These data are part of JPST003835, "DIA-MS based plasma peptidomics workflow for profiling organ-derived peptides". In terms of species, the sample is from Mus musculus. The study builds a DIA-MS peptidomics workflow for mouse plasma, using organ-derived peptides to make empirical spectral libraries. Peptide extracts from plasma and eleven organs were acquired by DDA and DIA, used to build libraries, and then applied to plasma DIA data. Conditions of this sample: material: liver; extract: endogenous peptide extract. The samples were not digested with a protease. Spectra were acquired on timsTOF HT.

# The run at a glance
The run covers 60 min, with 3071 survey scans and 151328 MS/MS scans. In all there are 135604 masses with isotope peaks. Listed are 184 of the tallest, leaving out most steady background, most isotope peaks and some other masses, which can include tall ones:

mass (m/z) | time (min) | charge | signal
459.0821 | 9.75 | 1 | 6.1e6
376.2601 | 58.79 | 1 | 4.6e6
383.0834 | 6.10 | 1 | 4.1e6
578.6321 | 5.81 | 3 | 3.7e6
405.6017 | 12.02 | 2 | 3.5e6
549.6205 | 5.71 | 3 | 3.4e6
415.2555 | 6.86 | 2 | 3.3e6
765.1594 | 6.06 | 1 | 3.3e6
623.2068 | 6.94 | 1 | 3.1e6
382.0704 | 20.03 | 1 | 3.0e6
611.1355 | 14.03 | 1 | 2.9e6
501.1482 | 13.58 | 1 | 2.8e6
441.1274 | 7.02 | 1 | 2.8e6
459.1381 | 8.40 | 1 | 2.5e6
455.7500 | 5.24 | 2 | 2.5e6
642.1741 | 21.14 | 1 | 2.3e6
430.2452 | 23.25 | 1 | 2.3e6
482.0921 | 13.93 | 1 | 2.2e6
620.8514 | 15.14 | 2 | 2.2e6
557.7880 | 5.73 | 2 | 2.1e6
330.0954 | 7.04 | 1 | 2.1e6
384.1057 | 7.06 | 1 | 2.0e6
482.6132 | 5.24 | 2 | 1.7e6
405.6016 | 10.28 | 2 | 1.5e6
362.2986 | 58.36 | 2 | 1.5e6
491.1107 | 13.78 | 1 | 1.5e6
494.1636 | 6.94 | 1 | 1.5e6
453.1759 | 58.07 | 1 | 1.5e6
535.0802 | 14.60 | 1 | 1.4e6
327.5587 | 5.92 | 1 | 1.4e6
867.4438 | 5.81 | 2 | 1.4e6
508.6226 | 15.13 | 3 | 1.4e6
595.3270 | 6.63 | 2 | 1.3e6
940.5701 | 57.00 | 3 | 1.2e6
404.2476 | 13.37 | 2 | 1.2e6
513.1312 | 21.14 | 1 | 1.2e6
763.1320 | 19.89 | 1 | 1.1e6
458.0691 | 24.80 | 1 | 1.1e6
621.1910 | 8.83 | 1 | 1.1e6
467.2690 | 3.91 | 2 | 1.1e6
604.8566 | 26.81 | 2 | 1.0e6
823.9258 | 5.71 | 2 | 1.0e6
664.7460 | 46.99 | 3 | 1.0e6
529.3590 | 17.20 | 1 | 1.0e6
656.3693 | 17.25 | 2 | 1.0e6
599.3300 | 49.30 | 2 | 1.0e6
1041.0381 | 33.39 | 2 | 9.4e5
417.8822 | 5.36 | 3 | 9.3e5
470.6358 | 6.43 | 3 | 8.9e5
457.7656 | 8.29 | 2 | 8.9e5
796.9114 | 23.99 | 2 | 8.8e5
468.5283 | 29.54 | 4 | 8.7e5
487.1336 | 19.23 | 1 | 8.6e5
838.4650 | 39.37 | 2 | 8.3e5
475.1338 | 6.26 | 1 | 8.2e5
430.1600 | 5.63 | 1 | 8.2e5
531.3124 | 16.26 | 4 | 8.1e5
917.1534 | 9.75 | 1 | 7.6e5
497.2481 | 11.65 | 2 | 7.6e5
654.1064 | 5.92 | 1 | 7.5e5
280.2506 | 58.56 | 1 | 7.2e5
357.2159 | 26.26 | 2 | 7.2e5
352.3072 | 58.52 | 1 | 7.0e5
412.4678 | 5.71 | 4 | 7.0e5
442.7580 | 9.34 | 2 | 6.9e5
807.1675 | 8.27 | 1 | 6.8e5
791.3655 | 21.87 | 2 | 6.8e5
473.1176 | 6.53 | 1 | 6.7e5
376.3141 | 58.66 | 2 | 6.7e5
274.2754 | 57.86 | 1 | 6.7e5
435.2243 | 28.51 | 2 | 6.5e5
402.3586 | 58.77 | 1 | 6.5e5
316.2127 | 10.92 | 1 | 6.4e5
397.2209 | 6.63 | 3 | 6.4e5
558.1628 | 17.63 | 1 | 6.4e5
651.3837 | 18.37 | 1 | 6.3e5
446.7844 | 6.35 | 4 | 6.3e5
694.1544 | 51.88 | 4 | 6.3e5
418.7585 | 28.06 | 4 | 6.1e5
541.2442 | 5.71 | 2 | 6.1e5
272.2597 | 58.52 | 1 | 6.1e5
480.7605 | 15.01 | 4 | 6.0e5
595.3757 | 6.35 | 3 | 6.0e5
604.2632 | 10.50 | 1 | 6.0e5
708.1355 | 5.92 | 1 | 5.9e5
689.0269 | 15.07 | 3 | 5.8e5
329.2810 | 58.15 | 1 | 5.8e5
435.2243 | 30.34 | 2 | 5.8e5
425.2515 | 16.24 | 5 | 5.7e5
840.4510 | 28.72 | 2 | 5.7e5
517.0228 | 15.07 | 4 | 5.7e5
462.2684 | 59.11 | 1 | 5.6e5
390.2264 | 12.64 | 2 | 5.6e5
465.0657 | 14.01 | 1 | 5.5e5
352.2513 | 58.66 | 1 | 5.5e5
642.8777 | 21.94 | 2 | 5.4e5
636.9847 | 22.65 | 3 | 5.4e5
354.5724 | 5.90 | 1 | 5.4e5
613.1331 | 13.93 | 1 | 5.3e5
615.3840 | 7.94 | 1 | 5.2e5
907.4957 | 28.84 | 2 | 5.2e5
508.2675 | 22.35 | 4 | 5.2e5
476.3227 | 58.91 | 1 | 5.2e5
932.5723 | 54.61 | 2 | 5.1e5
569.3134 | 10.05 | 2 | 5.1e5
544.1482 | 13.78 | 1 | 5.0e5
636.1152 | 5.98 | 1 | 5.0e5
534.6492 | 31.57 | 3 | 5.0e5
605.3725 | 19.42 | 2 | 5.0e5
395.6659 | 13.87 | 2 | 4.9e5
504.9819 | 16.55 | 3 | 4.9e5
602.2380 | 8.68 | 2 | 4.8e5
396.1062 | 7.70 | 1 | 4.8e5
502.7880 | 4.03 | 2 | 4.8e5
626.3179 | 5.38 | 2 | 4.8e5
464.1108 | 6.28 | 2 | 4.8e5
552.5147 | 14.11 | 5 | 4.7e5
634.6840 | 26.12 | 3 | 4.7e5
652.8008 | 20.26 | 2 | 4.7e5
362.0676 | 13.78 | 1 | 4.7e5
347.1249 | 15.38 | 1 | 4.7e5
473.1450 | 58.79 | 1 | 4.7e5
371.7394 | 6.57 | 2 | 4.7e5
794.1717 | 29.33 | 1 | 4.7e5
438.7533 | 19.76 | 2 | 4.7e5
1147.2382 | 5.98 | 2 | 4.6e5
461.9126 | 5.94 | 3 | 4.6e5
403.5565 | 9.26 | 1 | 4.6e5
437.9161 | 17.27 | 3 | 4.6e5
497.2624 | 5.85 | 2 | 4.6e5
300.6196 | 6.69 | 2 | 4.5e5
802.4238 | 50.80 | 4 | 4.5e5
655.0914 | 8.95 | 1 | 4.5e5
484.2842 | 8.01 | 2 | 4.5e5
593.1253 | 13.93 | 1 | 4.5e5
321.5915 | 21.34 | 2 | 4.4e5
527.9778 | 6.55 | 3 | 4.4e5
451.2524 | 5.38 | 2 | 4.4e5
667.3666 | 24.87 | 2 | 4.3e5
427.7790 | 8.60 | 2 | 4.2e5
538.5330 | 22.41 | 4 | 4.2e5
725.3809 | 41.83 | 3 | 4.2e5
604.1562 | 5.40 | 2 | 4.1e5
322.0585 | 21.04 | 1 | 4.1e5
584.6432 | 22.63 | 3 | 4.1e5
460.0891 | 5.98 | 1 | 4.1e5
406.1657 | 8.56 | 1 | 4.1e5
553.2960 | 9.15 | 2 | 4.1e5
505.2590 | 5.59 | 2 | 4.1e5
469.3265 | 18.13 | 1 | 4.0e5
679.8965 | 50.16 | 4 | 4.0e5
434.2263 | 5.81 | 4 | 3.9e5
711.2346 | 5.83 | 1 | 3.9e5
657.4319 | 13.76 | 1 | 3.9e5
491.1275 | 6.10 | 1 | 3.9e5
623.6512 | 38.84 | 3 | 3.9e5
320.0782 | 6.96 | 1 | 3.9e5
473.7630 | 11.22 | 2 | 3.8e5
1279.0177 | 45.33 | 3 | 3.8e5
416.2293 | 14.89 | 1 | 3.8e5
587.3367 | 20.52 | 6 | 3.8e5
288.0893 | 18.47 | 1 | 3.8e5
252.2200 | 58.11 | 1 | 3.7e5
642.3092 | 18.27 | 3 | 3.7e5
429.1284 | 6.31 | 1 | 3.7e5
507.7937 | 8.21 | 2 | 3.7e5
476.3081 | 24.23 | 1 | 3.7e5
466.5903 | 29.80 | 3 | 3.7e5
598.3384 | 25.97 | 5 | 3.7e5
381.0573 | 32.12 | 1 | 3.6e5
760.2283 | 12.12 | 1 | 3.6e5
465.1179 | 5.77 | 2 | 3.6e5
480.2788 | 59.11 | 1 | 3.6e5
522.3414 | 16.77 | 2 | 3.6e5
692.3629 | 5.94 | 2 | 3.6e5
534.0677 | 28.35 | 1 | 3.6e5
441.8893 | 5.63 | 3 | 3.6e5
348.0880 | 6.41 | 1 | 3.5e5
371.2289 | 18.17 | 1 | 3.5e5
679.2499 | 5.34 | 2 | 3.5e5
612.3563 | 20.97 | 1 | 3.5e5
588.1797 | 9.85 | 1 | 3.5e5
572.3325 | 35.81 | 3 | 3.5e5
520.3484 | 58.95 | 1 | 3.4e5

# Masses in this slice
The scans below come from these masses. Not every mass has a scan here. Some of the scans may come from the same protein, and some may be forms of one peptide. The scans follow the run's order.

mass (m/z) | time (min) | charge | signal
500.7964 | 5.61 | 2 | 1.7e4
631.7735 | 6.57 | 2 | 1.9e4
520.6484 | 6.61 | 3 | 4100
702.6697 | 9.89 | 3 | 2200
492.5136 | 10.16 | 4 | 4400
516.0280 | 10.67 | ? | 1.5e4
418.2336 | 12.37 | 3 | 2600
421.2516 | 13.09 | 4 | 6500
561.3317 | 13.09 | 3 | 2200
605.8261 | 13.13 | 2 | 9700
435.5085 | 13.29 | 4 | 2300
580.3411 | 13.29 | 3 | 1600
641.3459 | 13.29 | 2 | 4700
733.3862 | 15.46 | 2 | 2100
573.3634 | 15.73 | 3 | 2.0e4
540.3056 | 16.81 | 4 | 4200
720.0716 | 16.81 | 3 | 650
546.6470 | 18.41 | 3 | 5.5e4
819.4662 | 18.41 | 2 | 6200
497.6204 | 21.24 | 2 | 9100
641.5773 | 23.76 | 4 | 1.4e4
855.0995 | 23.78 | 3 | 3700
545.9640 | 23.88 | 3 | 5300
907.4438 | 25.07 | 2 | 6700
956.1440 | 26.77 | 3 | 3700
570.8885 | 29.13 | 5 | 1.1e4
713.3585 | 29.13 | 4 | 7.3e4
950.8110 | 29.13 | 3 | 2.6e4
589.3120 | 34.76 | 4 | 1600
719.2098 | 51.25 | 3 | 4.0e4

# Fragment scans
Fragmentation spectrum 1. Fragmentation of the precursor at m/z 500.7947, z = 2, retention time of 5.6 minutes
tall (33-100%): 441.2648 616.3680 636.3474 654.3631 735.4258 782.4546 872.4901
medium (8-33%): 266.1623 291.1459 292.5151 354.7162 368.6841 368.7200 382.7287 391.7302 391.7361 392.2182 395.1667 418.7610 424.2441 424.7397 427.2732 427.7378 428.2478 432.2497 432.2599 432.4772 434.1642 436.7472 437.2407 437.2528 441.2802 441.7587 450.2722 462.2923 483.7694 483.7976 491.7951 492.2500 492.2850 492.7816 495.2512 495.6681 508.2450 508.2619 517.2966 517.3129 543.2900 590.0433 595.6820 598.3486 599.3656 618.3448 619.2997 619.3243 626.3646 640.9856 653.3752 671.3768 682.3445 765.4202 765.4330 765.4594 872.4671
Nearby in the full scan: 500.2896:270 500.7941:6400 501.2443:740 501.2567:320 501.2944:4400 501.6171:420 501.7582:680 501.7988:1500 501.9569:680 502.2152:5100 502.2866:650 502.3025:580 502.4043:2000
Peak assignments: 735.4258 [y7]; 872.4901 [y8]; 436.7472 [y8++]; 266.1623 [b2]; 654.3631 [b6]; 782.4546 [b7]; 391.7302 [b7++]; 441.2648 [b8++]; 616.3680 [y6-H2O]; 427.7378 [y8-H2O++]; 636.3474 [b6-H2O]; 765.4202 [b7-NH3]; 382.7287 [b7-H2O++]; 432.2599 [b8-H2O++]; 626.3646 [a6]; 491.7951 [precursor-H2O++]; 492.2850 [precursor-NH3++]
Candidates, best first:
#1 KHTSSLKVT (confidence 99%)
Protein: Delta-1-pyrroline-5-carboxylate dehydrogenase, mitochondrial (Aldh4a1, Q8CHT0)

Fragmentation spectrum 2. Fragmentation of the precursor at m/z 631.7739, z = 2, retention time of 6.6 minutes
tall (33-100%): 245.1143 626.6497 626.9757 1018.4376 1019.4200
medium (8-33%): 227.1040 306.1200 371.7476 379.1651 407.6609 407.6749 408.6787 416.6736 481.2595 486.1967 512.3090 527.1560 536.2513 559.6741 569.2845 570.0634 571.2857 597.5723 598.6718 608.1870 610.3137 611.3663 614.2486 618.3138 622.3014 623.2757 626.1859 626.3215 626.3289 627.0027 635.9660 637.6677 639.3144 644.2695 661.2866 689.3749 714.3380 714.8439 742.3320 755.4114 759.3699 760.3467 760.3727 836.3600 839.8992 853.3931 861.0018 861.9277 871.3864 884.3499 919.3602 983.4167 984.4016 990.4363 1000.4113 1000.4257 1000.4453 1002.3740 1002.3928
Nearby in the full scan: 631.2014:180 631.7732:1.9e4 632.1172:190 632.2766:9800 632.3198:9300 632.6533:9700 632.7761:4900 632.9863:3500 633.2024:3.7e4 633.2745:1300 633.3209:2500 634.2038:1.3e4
Peak assignments: 245.1143 [y2]; 416.6736 [b7++]; 919.3602 [b8]; 1018.4376 [b9]; 227.1040 [y2-H2O]; 407.6609 [b7-H2O++]; 1000.4257 [b9-H2O]; 990.4363 [a9]
Candidates, best first:
#1 EEKESNDSVPE (confidence 50%)
#2 other (confidence 50%)
Protein: Hydroxysteroid dehydrogenase-like protein 2 (Hsdl2, Q2TPA8), if the peptide is right

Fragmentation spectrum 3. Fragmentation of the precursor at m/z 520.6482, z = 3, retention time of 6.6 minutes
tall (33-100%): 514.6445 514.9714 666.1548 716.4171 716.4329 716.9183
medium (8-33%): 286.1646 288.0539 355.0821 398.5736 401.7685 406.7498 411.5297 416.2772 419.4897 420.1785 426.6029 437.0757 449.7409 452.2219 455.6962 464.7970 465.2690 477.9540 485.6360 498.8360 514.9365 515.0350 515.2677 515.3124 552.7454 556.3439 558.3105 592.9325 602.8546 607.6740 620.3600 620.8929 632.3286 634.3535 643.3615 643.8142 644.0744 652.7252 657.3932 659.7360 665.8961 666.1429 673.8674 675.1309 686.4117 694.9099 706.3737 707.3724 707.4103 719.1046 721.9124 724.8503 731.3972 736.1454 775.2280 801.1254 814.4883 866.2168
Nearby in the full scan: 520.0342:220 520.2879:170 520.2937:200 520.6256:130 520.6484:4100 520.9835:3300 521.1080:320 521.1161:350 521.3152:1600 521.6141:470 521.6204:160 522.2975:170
Peak assignments: 632.3286 [y6]; 731.3972 [y7]; 665.8961 [y12++]; 716.4171 [y13++]; 716.4329 [b6]; 464.7970 [b8++]; 707.4103 [y13-H2O++]; 286.1646 [b5-NH3++]; 406.7498 [b7-NH3++]; 620.3600 [b11-NH3++]; 514.6445 [precursor-H2O+++]; 514.9714 [precursor-NH3+++]; 716.9183 [y13++ iso1]
Candidates, best first:
#1 KTTTRKIVDGRVVS (confidence 90%)
Protein: Keratin, type I cytoskeletal 18 (Krt18, P05784) (or a close relative)

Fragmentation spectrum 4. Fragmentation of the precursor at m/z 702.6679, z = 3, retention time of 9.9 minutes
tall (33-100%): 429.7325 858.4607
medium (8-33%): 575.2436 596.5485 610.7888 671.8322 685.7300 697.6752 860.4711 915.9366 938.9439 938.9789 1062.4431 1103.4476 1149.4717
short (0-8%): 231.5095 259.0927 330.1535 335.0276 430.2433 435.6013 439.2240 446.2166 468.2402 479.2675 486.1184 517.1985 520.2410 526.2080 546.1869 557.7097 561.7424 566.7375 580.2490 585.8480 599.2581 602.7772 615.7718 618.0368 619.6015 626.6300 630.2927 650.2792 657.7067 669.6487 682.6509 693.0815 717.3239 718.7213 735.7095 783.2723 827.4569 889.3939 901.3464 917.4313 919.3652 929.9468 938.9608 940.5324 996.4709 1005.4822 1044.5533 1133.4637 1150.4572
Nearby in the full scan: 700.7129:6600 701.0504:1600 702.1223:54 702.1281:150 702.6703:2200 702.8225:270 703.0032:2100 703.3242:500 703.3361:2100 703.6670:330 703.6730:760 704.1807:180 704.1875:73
Peak assignments: 858.4607 [y7]; 429.7325 [y7++]; 479.2675 [y8++]; 1044.5533 [y9]; 669.6487 [y17+++]; 1062.4431 [b9]; 1149.4717 [b10]; 575.2436 [b10++]; 915.9366 [b16++]; 671.8322 [y12-H2O++]; 929.9468 [y16-NH3++]; 566.7375 [b10-NH3++]; 615.7718 [b11-H2O++]; 259.0927 [internal EE]
Candidates, best first:
#1 VMEEKESNDSVPEVKEEK (confidence 60%)
#2 other (confidence 40%)
Protein: Hydroxysteroid dehydrogenase-like protein 2 (Hsdl2, Q2TPA8), if the peptide is right

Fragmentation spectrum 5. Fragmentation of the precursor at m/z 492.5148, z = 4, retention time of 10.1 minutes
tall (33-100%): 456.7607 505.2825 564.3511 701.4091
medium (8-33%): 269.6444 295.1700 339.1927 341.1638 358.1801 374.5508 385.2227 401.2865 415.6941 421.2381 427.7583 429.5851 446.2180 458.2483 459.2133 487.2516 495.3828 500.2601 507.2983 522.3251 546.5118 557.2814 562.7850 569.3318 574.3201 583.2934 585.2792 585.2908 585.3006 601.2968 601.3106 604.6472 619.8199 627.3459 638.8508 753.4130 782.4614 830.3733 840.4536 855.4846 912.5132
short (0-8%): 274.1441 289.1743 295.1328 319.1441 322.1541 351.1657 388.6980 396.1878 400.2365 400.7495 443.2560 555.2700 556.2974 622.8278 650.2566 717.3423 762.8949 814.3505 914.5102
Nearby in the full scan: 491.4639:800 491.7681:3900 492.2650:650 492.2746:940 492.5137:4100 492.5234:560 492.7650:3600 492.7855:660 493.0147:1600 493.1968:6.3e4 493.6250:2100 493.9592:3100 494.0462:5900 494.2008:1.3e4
Peak assignments: 401.2865 [y3]; 564.3511 [y4]; 701.4091 [y5]; 855.4846 [y7]; 912.5132 [y8]; 456.7607 [y8++]; 505.2825 [y9++]; 569.3318 [y10++]; 762.8949 [y14++]; 500.2601 [b6]; 601.3106 [b7]; 358.1801 [b8++]; 830.3733 [b9]; 415.6941 [b9++]; 585.2908 [b13++]; 583.2934 [b7-H2O]; 446.2180 [internal PGGPH]
Candidates, best first:
#1 GARASGTNDKPGGPHYILR (confidence 99%)
Protein: Delta-1-pyrroline-5-carboxylate dehydrogenase, mitochondrial (Aldh4a1, Q8CHT0)

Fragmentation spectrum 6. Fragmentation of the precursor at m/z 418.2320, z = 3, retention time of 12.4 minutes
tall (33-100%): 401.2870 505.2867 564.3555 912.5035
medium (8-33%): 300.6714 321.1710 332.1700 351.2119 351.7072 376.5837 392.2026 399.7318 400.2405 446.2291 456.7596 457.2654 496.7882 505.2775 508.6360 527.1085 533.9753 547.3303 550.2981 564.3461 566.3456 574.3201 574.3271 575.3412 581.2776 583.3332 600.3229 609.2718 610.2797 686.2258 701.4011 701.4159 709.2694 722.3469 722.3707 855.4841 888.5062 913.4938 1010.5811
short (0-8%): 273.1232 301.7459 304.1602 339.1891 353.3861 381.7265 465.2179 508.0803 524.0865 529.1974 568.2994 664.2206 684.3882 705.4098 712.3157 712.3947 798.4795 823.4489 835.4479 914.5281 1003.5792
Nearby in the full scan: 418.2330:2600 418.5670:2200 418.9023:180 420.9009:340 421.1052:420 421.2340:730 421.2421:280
Against scan 5, this peptide measures about 714.36 Da lighter. Shared peaks include scan 5's y3, y4, y5, y7, y8, y8++ and y9++.
Peak assignments: 401.2870 [y3]; 564.3461 [y4]; 701.4159 [y5]; 351.2119 [y5++]; 399.7318 [y6++]; 855.4841 [y7]; 912.5035 [y8]; 456.7596 [y8++]; 505.2867 [y9++]; 547.3303 [y4-NH3]; 684.3882 [y5-NH3]; 457.2654 [y8++ iso1]
Candidates, best first:
#1 DKPGGPHYILR (confidence 99%)
Protein: Delta-1-pyrroline-5-carboxylate dehydrogenase, mitochondrial (Aldh4a1, Q8CHT0)

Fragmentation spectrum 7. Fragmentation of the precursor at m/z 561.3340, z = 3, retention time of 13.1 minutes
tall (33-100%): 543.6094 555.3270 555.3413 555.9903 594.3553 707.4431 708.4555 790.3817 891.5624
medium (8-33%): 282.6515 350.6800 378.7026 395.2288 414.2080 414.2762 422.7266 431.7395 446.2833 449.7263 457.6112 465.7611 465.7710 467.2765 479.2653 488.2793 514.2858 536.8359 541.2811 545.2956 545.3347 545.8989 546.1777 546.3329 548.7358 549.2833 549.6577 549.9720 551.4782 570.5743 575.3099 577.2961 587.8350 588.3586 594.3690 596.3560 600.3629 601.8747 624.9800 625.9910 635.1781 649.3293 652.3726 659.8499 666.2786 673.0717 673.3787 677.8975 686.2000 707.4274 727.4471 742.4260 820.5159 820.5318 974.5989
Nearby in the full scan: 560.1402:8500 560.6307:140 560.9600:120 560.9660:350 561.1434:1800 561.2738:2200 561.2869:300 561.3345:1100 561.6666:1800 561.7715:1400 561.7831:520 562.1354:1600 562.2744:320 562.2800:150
Peak assignments: 395.2288 [y3]; 594.3553 [y5]; 707.4431 [y6]; 820.5318 [y7]; 891.5624 [y8]; 446.2833 [y8++]; 545.3347 [y10++]; 677.8975 [y12++]; 488.2793 [b9++]; 974.5989 [y9-H2O]; 600.3629 [y11-H2O++]; 575.3099 [b5-H2O]; 422.7266 [b8-H2O++]; 479.2653 [b9-H2O++]; 555.3270 [precursor-H2O+++]
Candidates, best first:
#1 QAKHQPTAIIAKTFK (confidence 99%)
Protein: Transketolase (Tkt, P40142)

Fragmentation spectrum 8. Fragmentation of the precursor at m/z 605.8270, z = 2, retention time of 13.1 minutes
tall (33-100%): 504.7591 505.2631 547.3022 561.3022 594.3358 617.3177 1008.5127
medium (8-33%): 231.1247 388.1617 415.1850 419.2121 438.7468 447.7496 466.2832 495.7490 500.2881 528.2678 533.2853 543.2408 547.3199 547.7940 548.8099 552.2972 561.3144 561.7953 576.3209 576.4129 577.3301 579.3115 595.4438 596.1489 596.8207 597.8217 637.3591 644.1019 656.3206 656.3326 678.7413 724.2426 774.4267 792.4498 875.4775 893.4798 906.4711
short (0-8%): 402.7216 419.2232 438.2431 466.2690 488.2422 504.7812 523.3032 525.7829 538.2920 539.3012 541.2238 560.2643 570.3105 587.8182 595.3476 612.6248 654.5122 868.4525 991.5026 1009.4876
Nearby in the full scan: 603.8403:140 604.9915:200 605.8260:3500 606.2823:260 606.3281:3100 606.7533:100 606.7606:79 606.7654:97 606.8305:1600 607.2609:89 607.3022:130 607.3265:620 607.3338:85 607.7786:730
Peak assignments: 419.2121 [y4]; 617.3177 [y6]; 466.2832 [b4]; 523.3032 [b5]; 594.3358 [b6]; 792.4498 [b8]; 893.4798 [b9]; 1008.5127 [b10]; 504.7591 [b10++]; 561.3022 [b11++]; 576.3209 [b6-H2O]; 774.4267 [b8-H2O]; 875.4775 [b9-H2O]; 438.2431 [b9-H2O++]; 991.5026 [b10-NH3]; 495.7490 [b10-H2O++]; 552.2972 [b11-H2O++]; 596.8207 [precursor-H2O++]; 415.1850 [internal PTTD]; 528.2678 [internal PTTDL]; 505.2631 [b10++ iso1]
Candidates, best first:
#1 SKHLGAPTTDLA (confidence 99%)
Protein: Signal-induced proliferation-associated protein 1 (Sipa1, P46062)

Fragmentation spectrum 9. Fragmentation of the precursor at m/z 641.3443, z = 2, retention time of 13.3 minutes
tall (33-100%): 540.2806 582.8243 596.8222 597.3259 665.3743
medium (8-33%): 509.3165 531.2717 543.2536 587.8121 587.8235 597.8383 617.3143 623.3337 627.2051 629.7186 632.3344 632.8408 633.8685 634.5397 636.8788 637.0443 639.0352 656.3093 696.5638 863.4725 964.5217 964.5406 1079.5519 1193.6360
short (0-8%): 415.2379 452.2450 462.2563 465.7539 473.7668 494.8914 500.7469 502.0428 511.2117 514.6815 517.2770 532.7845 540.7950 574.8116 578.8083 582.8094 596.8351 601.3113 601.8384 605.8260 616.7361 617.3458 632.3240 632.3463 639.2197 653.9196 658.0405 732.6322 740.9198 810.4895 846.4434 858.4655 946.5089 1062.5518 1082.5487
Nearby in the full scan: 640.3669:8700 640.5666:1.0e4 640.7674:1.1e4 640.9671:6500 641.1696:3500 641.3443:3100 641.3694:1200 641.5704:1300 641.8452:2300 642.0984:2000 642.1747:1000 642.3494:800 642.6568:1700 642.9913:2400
Against scan 8, this peptide measures about 71.03 Da heavier. The peaks in common include scan 8's y6. Shifted by that mass, divided by the ion's charge: scan 8's b6 to 665.3743 (b7 here), b8 to 863.4725 (b9 here), b9 to 964.5217 (b10 here), b10 to 1079.5519 (b11 here), b10++ to 540.2806 (b11++ here).
Peak assignments: 617.3143 [y6]; 858.4655 [y9]; 605.8260 [y12++]; 665.3743 [b7]; 863.4725 [b9]; 964.5217 [b10]; 1079.5519 [b11]; 540.2806 [b11++]; 596.8222 [b12++]; 846.4434 [b9-NH3]; 946.5089 [b10-H2O]; 531.2717 [b11-H2O++]; 587.8121 [b12-H2O++]; 632.3344 [precursor-H2O++]; 597.3259 [b12++ iso1]
Candidates, best first:
#1 ASKHLGAPTTDLA (confidence 99%)
Protein: Signal-induced proliferation-associated protein 1 (Sipa1, P46062)

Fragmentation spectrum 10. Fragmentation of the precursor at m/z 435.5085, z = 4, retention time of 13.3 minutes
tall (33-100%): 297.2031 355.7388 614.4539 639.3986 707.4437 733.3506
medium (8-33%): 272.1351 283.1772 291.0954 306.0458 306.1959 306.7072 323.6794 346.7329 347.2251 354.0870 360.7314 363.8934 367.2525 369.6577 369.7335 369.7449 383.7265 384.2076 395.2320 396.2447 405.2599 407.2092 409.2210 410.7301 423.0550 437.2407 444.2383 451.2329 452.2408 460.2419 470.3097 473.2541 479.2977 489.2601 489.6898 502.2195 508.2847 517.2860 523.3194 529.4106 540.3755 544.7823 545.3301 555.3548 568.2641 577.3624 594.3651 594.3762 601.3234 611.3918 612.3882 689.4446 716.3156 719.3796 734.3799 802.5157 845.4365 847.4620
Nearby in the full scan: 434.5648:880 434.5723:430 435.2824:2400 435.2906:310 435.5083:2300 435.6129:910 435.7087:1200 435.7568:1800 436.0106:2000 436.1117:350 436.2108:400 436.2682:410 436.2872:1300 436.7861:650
Relative to scan 7, this peptide measures about 57.02 Da heavier. Recurring here: that scan's y3, y5, y6 and y10++.
Peak assignments: 395.2320 [y3]; 523.3194 [y4]; 594.3651 [y5]; 707.4437 [y6]; 545.3301 [y10++]; 363.8934 [y10+++]; 460.2419 [b9++]; 689.4446 [y6-H2O]; 802.5157 [y7-H2O]; 451.2329 [b9-H2O++]
Candidates, best first:
#1 GQAKHQPTAIIAKTFK (confidence 90%)
Protein: Transketolase (Tkt, P40142)

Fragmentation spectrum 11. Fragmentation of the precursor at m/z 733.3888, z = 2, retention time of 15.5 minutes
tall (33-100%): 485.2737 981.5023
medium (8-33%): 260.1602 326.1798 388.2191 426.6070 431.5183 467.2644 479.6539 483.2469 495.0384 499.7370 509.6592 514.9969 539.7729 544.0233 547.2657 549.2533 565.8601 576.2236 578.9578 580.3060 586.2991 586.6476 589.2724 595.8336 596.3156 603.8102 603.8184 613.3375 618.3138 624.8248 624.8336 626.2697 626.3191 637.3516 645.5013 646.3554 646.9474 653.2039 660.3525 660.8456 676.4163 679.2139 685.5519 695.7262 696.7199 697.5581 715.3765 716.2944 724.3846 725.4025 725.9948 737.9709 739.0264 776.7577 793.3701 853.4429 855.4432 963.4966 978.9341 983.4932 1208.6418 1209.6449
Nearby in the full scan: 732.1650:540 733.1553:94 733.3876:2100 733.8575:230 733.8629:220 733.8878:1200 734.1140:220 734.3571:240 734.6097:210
Peak assignments: 260.1602 [y2]; 388.2191 [y3]; 485.2737 [y4]; 613.3375 [y5]; 1208.6418 [y10]; 853.4429 [b7]; 981.5023 [b8]; 539.7729 [b9++]; 603.8102 [b10++]; 660.3525 [b11++]; 467.2644 [y4-H2O]; 963.4966 [b8-H2O]; 1209.6449 [y10 iso1]
Candidates, best first:
#1 EKPQLQEQPQLQ (confidence 99%)
Protein: Hydroxysteroid dehydrogenase-like protein 2 (Hsdl2, Q2TPA8)

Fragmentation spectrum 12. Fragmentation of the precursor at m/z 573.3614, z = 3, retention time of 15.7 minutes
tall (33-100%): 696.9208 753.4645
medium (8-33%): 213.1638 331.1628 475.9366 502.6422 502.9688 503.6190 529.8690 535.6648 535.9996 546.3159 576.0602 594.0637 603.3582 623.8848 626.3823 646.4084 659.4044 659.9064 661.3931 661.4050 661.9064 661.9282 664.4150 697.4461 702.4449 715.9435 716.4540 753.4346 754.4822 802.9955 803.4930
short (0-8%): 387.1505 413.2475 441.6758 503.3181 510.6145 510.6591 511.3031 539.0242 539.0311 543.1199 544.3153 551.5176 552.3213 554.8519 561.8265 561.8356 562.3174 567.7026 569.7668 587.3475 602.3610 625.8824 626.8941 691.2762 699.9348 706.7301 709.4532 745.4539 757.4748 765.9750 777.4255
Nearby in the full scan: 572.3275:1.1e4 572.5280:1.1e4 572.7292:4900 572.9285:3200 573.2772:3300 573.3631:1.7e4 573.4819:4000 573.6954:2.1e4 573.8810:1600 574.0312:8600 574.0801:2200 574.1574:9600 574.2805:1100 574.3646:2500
Peak assignments: 664.4150 [y6]; 561.8356 [y10++]; 625.8824 [y11++]; 661.4050 [y12++]; 696.9208 [y13++]; 753.4645 [y14++]; 502.6422 [y14+++]; 802.9955 [y15++]; 535.6648 [y15+++]; 213.1638 [b2]; 699.9348 [b13-H2O++]; 331.1628 [internal TTQ]; 661.9064 [y12++ iso1]; 803.4930 [y15++ iso1]
Candidates, best first:
#1 IVIAAKTTQKHPKLLG (confidence 99%)
Protein: Hydroxysteroid dehydrogenase-like protein 2 (Hsdl2, Q2TPA8)

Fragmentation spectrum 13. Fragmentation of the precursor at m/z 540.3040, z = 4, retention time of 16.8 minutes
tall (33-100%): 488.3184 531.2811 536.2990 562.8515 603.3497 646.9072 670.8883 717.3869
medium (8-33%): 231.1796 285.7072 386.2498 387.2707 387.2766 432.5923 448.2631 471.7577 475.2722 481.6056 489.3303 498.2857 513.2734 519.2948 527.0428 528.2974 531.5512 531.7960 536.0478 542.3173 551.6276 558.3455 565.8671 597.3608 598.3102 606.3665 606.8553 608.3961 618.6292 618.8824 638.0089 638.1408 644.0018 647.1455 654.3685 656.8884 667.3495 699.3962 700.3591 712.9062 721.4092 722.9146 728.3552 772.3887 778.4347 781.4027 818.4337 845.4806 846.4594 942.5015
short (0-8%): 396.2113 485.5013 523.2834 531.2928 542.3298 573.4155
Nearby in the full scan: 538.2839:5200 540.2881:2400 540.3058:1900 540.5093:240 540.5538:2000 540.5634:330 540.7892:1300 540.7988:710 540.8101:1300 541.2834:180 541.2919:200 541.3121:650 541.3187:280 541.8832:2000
Peak assignments: 387.2707 [y3]; 488.3184 [y4]; 603.3497 [y5]; 717.3869 [y6]; 818.4337 [y7]; 386.2498 [b3]; 562.8515 [b10++]; 606.3665 [b11++]; 670.8883 [b12++]; 721.4092 [b13++]; 778.4347 [b14++]; 519.2948 [b14+++]; 700.3591 [y6-NH3]; 772.3887 [y14-NH3++]; 942.5015 [y17-NH3++]; 597.3608 [b11-H2O++]; 712.9062 [b13-NH3++]; 536.0478 [precursor-NH3++++]
Candidates, best first:
#1 TRKIVDGRVVSETNDTRVL (confidence 90%)
Protein: Keratin, type I cytoskeletal 18 (Krt18, P05784) (or a close relative)

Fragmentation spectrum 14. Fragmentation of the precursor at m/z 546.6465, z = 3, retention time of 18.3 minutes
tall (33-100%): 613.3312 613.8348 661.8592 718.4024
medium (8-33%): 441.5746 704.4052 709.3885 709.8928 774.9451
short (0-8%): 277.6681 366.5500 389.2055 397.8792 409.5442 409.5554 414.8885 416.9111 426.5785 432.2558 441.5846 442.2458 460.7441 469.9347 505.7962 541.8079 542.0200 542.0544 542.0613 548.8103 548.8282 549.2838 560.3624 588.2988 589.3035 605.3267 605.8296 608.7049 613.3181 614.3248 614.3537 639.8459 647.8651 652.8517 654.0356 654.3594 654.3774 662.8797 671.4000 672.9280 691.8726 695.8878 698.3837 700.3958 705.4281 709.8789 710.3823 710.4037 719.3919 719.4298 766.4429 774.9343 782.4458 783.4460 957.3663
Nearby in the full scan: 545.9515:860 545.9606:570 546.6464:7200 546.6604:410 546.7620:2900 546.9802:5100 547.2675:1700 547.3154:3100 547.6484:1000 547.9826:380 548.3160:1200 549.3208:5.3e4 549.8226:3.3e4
Peak assignments: 654.3594 [b6]; 548.8103 [b10++]; 613.3312 [b11++]; 661.8592 [b12++]; 718.4024 [b13++]; 774.9451 [b14++]; 432.2558 [b8-H2O++]; 652.8517 [b12-H2O++]; 709.3885 [b13-H2O++]; 389.2055 [internal TSSL]; 613.8348 [b11++ iso1]; 709.8928 [b13-H2O++ iso1]
Candidates, best first:
#1 KHTSSLKVTNEPILA (confidence 99%)
Protein: Delta-1-pyrroline-5-carboxylate dehydrogenase, mitochondrial (Aldh4a1, Q8CHT0)

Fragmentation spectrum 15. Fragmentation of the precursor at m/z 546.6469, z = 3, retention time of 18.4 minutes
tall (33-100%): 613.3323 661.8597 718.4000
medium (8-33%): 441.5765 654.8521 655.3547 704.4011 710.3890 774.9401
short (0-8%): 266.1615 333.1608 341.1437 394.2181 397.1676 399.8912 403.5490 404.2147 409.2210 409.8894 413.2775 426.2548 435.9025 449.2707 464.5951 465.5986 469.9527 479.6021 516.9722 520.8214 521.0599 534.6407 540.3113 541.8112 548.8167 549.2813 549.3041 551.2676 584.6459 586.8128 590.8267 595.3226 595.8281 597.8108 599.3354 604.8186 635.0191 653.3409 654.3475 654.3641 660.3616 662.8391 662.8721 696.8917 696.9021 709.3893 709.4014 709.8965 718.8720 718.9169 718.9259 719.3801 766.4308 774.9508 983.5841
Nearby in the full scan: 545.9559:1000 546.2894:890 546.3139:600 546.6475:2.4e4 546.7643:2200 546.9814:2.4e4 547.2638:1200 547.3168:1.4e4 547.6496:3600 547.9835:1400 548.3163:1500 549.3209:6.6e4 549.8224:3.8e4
Same precursor as scan 14 and at about the same time. Shared peaks include that scan's b6, b10++, b11++, b12++, b13++ and b14++.
Peak assignments: 413.2775 [y4]; 266.1615 [b2]; 654.3641 [b6]; 548.8167 [b10++]; 613.3323 [b11++]; 661.8597 [b12++]; 718.4000 [b13++]; 774.9401 [b14++]; 604.8186 [b11-NH3++]; 653.3409 [b12-NH3++]; 709.3893 [b13-H2O++]; 709.8965 [b13-NH3++]; 766.4308 [b14-NH3++]; 341.1437 [internal NEP]
Candidates, best first:
#1 KHTSSLKVTNEPILA (confidence 99%)
Protein: Delta-1-pyrroline-5-carboxylate dehydrogenase, mitochondrial (Aldh4a1, Q8CHT0)

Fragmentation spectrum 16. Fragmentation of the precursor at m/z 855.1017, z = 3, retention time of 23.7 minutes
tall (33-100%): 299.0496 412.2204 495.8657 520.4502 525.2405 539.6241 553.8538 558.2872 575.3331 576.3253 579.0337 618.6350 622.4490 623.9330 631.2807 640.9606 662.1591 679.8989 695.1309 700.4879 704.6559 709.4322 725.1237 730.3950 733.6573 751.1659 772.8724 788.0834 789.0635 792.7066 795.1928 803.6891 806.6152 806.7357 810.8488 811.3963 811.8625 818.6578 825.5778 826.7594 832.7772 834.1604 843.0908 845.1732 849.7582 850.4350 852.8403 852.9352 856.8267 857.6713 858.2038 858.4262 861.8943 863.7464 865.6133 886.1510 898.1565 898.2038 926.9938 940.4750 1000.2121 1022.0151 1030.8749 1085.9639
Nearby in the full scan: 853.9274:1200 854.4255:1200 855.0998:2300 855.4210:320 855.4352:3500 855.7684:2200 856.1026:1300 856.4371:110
Peak assignments: 412.2204 [b4]; 679.8989 [b12++]; 850.4350 [b15-NH3++]
Candidates, best first:
#1 SPQVIKETHKPLGDWRYSYMQ (confidence 60%)
#2 other (confidence 40%)
Protein: Delta-1-pyrroline-5-carboxylate dehydrogenase, mitochondrial (Aldh4a1, Q8CHT0), if the peptide is right

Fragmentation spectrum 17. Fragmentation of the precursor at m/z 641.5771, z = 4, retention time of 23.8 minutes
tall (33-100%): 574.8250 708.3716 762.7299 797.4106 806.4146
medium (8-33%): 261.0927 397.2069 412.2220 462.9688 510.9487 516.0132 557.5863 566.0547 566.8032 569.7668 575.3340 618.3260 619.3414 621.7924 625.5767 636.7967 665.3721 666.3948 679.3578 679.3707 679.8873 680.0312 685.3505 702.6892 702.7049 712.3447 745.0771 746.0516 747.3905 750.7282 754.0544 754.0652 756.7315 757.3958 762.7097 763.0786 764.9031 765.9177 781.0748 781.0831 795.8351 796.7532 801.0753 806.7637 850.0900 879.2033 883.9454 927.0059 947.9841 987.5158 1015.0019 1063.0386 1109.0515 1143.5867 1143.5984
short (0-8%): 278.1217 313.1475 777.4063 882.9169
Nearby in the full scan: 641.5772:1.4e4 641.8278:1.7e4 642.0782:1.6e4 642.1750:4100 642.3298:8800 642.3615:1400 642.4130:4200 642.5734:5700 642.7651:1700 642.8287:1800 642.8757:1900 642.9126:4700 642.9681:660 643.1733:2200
Peak assignments: 278.1217 [y2]; 313.1475 [b3]; 412.2220 [b4]; 574.8250 [b10++]; 679.8873 [b12++]; 765.9177 [b14++]; 510.9487 [b14+++]; 679.3578 [b17+++]; 708.3716 [b18+++]; 1143.5867 [b19++]; 762.7299 [b19+++]; 806.4146 [b20+++]; 261.0927 [y2-NH3]; 882.9169 [y14-NH3++]; 757.3958 [b14-NH3++]
Candidates, best first:
#1 SPQVIKETHKPLGDWRYSYMQ (confidence 90%)
Protein: Delta-1-pyrroline-5-carboxylate dehydrogenase, mitochondrial (Aldh4a1, Q8CHT0)

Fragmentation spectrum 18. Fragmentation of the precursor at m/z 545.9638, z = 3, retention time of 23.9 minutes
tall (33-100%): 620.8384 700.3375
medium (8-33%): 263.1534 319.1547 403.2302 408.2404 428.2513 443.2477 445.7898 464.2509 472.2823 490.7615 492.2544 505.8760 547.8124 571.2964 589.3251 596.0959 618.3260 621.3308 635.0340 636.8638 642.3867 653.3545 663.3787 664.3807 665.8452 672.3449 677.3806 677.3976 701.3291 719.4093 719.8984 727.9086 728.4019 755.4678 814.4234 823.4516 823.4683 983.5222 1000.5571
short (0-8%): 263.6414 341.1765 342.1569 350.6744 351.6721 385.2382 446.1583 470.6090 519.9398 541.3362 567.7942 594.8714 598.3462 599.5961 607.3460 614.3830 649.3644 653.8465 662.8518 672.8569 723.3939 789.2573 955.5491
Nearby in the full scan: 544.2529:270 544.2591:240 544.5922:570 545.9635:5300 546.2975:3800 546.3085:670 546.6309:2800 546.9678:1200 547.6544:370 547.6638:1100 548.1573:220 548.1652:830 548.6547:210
Peak assignments: 653.3545 [y5]; 823.4516 [y7]; 571.2964 [b6]; 700.3375 [b7]; 350.6744 [b7++]; 983.5222 [b10]; 620.8384 [b12++]; 677.3806 [b13++]; 727.9086 [b14++]; 403.2302 [y7-H2O++]; 723.3939 [y13-H2O++]; 342.1569 [b7-NH3++]; 672.3449 [a7]; 428.2513 [internal GLKE]
Candidates, best first:
#1 ATRGGQELGLKEITY (confidence 99%)
Protein: Leucine carboxyl methyltransferase 1 (Lcmt1, A2RTH5)

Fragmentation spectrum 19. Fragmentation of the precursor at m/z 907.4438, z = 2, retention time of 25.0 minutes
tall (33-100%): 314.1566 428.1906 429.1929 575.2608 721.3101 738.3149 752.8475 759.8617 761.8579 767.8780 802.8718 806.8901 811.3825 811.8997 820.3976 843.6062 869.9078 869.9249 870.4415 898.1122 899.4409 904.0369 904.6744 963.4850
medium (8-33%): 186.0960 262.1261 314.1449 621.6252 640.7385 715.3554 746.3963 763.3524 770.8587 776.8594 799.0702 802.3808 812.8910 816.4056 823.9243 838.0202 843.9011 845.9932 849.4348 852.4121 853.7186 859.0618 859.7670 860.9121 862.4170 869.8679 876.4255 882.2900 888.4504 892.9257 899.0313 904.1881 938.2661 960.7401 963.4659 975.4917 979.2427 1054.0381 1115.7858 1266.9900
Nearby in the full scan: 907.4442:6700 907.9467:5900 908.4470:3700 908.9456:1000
Peak assignments: 849.4348 [y9]; 963.4659 [y10]; 314.1449 [b4]; 428.1906 [b5]; 575.2608 [b6]; 738.3149 [b7]; 770.8587 [b15++]; 820.3976 [b16++]; 869.9249 [b17++]; 761.8579 [b15-H2O++]; 811.3825 [b16-H2O++]; 860.9121 [b17-H2O++]
Candidates, best first:
#1 NAAGNFYINDKSTGSVVG (confidence 99%)
Protein: Delta-1-pyrroline-5-carboxylate dehydrogenase, mitochondrial (Aldh4a1, Q8CHT0)

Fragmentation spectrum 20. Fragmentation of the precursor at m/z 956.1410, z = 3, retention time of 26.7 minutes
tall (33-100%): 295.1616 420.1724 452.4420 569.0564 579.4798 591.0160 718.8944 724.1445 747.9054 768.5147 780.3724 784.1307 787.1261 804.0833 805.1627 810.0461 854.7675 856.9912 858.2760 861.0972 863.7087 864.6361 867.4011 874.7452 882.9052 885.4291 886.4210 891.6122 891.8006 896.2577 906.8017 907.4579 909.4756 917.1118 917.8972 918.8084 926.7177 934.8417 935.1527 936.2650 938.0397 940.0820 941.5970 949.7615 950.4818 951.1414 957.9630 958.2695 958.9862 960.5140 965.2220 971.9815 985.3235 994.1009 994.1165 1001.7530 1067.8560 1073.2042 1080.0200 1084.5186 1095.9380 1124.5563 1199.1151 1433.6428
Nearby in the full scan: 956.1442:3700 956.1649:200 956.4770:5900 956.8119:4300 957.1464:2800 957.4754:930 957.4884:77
Peak assignments: 780.3724 [y12++]; 1084.5186 [y17++]; 909.4756 [b16++]
Candidates, best first:
#1 WTSPQVIKETHKPLGDWRYSYM(+15.99)Q (confidence 60%)
#2 other (confidence 40%)
Protein: Delta-1-pyrroline-5-carboxylate dehydrogenase, mitochondrial (Aldh4a1, Q8CHT0), if the peptide is right

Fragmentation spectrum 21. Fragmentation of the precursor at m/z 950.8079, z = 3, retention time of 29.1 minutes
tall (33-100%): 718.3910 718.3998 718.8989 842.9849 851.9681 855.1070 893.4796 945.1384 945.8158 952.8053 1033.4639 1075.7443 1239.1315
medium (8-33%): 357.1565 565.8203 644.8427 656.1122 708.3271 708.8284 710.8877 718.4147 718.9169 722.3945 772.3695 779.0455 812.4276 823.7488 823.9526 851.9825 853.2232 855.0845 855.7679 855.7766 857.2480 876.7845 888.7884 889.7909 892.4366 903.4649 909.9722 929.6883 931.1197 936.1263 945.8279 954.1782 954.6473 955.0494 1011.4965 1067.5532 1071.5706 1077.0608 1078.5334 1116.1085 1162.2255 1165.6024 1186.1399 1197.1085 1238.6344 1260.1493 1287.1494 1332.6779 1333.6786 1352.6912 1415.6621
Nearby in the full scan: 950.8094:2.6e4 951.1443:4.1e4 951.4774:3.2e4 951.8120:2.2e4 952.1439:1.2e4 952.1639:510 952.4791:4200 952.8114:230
Peak assignments: 1033.4639 [y7]; 1415.6621 [y11]; 708.3271 [y11++]; 772.3695 [y12++]; 1238.6344 [y20++]; 1332.6779 [y22++]; 888.7884 [y22+++]; 812.4276 [b7]; 718.3910 [b12++]; 851.9681 [b15++]; 1287.1494 [b21++]; 1352.6912 [b22++]; 1011.4965 [y16-NH3++]; 357.1565 [b3-H2O]; 1071.5706 [b18-H2O++]; 1197.1085 [b20-NH3++]; 945.1384 [precursor-NH3+++]; 708.8284 [y11++ iso1]; 718.8989 [b12++ iso1]; 1239.1315 [y20++ iso1]
Candidates, best first:
#1 WTSPQVIKETHKPLGDWRYSYMQ (confidence 90%)
Protein: Delta-1-pyrroline-5-carboxylate dehydrogenase, mitochondrial (Aldh4a1, Q8CHT0)

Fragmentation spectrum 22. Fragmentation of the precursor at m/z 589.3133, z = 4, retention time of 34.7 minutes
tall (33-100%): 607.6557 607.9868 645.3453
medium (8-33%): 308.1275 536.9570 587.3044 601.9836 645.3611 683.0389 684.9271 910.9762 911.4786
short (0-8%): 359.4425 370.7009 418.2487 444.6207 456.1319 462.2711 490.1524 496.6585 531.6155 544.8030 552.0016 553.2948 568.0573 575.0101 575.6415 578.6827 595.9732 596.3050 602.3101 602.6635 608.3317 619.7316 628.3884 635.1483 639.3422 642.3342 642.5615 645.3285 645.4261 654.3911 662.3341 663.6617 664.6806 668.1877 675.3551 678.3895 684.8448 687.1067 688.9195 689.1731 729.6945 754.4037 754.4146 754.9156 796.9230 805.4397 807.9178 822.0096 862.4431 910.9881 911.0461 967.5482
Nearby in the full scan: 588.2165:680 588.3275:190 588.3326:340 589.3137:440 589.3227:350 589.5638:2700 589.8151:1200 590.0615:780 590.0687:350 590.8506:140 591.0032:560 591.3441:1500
Peak assignments: 544.8030 [y8++]; 754.4146 [y12++]; 536.9570 [y13+++]; 862.4431 [y14++]; 910.9762 [y15++]; 607.6557 [y15+++]; 645.3453 [y16+++]; 683.0389 [y17+++]; 553.2948 [y18++++]; 308.1275 [b3]; 596.3050 [b11-H2O++]; 607.9868 [y15+++ iso1]; 754.9156 [y12++ iso1]; 911.4786 [y15++ iso1]
Candidates, best first:
#1 SGYLLPDTKAYGDRIERMLR (confidence 90%)
Protein: Endoplasmin (Hsp90b1, P08113)

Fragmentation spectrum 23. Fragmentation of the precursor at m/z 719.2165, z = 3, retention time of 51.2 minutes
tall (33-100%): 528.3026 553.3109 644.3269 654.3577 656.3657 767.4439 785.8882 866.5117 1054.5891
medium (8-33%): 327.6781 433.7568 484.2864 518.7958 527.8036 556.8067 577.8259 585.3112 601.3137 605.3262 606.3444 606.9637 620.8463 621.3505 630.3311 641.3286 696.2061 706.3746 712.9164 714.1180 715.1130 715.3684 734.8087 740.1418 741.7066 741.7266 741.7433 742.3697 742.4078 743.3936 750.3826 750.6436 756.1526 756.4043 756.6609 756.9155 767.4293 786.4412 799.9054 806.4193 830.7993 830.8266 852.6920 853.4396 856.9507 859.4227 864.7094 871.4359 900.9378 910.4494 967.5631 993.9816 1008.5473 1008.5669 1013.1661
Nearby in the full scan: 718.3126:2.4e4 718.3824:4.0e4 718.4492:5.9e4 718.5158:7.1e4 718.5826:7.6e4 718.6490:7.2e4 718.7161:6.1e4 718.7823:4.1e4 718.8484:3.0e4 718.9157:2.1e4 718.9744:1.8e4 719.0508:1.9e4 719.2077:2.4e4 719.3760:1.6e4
Peak assignments: -
Candidates, best first: unidentified

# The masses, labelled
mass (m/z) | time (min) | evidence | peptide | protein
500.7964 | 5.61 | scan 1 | KHTSSLKVT | Aldh4a1
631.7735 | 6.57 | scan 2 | EEKESNDSVPE (uncertain) | Hsdl2, if the peptide is right
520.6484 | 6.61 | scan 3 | KTTTRKIVDGRVVS | Krt18 (or a close relative)
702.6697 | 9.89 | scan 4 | VMEEKESNDSVPEVKEEK (uncertain) | Hsdl2, if the peptide is right
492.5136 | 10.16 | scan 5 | GARASGTNDKPGGPHYILR | Aldh4a1
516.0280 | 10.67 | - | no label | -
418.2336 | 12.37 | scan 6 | DKPGGPHYILR | Aldh4a1
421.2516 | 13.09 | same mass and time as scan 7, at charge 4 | QAKHQPTAIIAKTFK | Tkt
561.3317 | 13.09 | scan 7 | QAKHQPTAIIAKTFK | Tkt
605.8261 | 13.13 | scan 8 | SKHLGAPTTDLA | Sipa1
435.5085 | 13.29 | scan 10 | GQAKHQPTAIIAKTFK | Tkt
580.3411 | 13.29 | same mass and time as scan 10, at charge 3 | GQAKHQPTAIIAKTFK | Tkt
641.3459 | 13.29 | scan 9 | ASKHLGAPTTDLA | Sipa1
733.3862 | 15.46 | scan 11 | EKPQLQEQPQLQ | Hsdl2
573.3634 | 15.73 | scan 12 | IVIAAKTTQKHPKLLG | Hsdl2
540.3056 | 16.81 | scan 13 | TRKIVDGRVVSETNDTRVL | Krt18 (or a close relative)
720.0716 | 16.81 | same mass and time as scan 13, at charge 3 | TRKIVDGRVVSETNDTRVL | Krt18 (or a close relative)
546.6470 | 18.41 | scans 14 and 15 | KHTSSLKVTNEPILA | Aldh4a1
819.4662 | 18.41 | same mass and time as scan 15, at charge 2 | KHTSSLKVTNEPILA | Aldh4a1
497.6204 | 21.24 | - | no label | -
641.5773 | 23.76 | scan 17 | SPQVIKETHKPLGDWRYSYMQ | Aldh4a1
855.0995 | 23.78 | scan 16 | SPQVIKETHKPLGDWRYSYMQ (uncertain) | Aldh4a1, if the peptide is right
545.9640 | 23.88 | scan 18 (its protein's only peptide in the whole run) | ATRGGQELGLKEITY | Lcmt1 (rests on one peptide)
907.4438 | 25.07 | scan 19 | NAAGNFYINDKSTGSVVG | Aldh4a1
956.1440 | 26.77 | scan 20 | WTSPQVIKETHKPLGDWRYSYM(+15.99)Q (uncertain) | Aldh4a1, if the peptide is right
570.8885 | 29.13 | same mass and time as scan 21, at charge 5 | WTSPQVIKETHKPLGDWRYSYMQ | Aldh4a1
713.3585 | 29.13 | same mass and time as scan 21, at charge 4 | WTSPQVIKETHKPLGDWRYSYMQ | Aldh4a1
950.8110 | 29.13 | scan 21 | WTSPQVIKETHKPLGDWRYSYMQ | Aldh4a1
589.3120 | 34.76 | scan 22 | SGYLLPDTKAYGDRIERMLR | Hsp90b1
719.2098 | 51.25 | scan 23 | no label | -

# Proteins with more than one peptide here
- Scans 1, 5, 6, 14, 15, 17, 19 and 21: 7 peptides of Delta-1-pyrroline-5-carboxylate dehydrogenase, mitochondrial (Aldh4a1, Q8CHT0). These scans cover residues 24-38, 498-515 and 521-562 of its 562 residues. Scans 16 and 20 may belong here too.
- Scans 3 and 13: 2 peptides of Keratin, type I cytoskeletal 18 (Krt18, P05784). These scans cover residues 400-421 of its 423 residues.
- Scans 7 and 10: 2 peptides of Transketolase (Tkt, P40142). These scans cover residues 229-244 of its 623 residues.
- Scans 8 and 9: 2 peptides of Signal-induced proliferation-associated protein 1 (Sipa1, P46062). These scans cover residues 1025-1037 of its 1037 residues.
- Scans 11 and 12: 2 peptides of Hydroxysteroid dehydrogenase-like protein 2 (Hsdl2, Q2TPA8). These scans cover residues 37-52 and 327-338 of its 490 residues. Scans 2 and 4 may belong here too.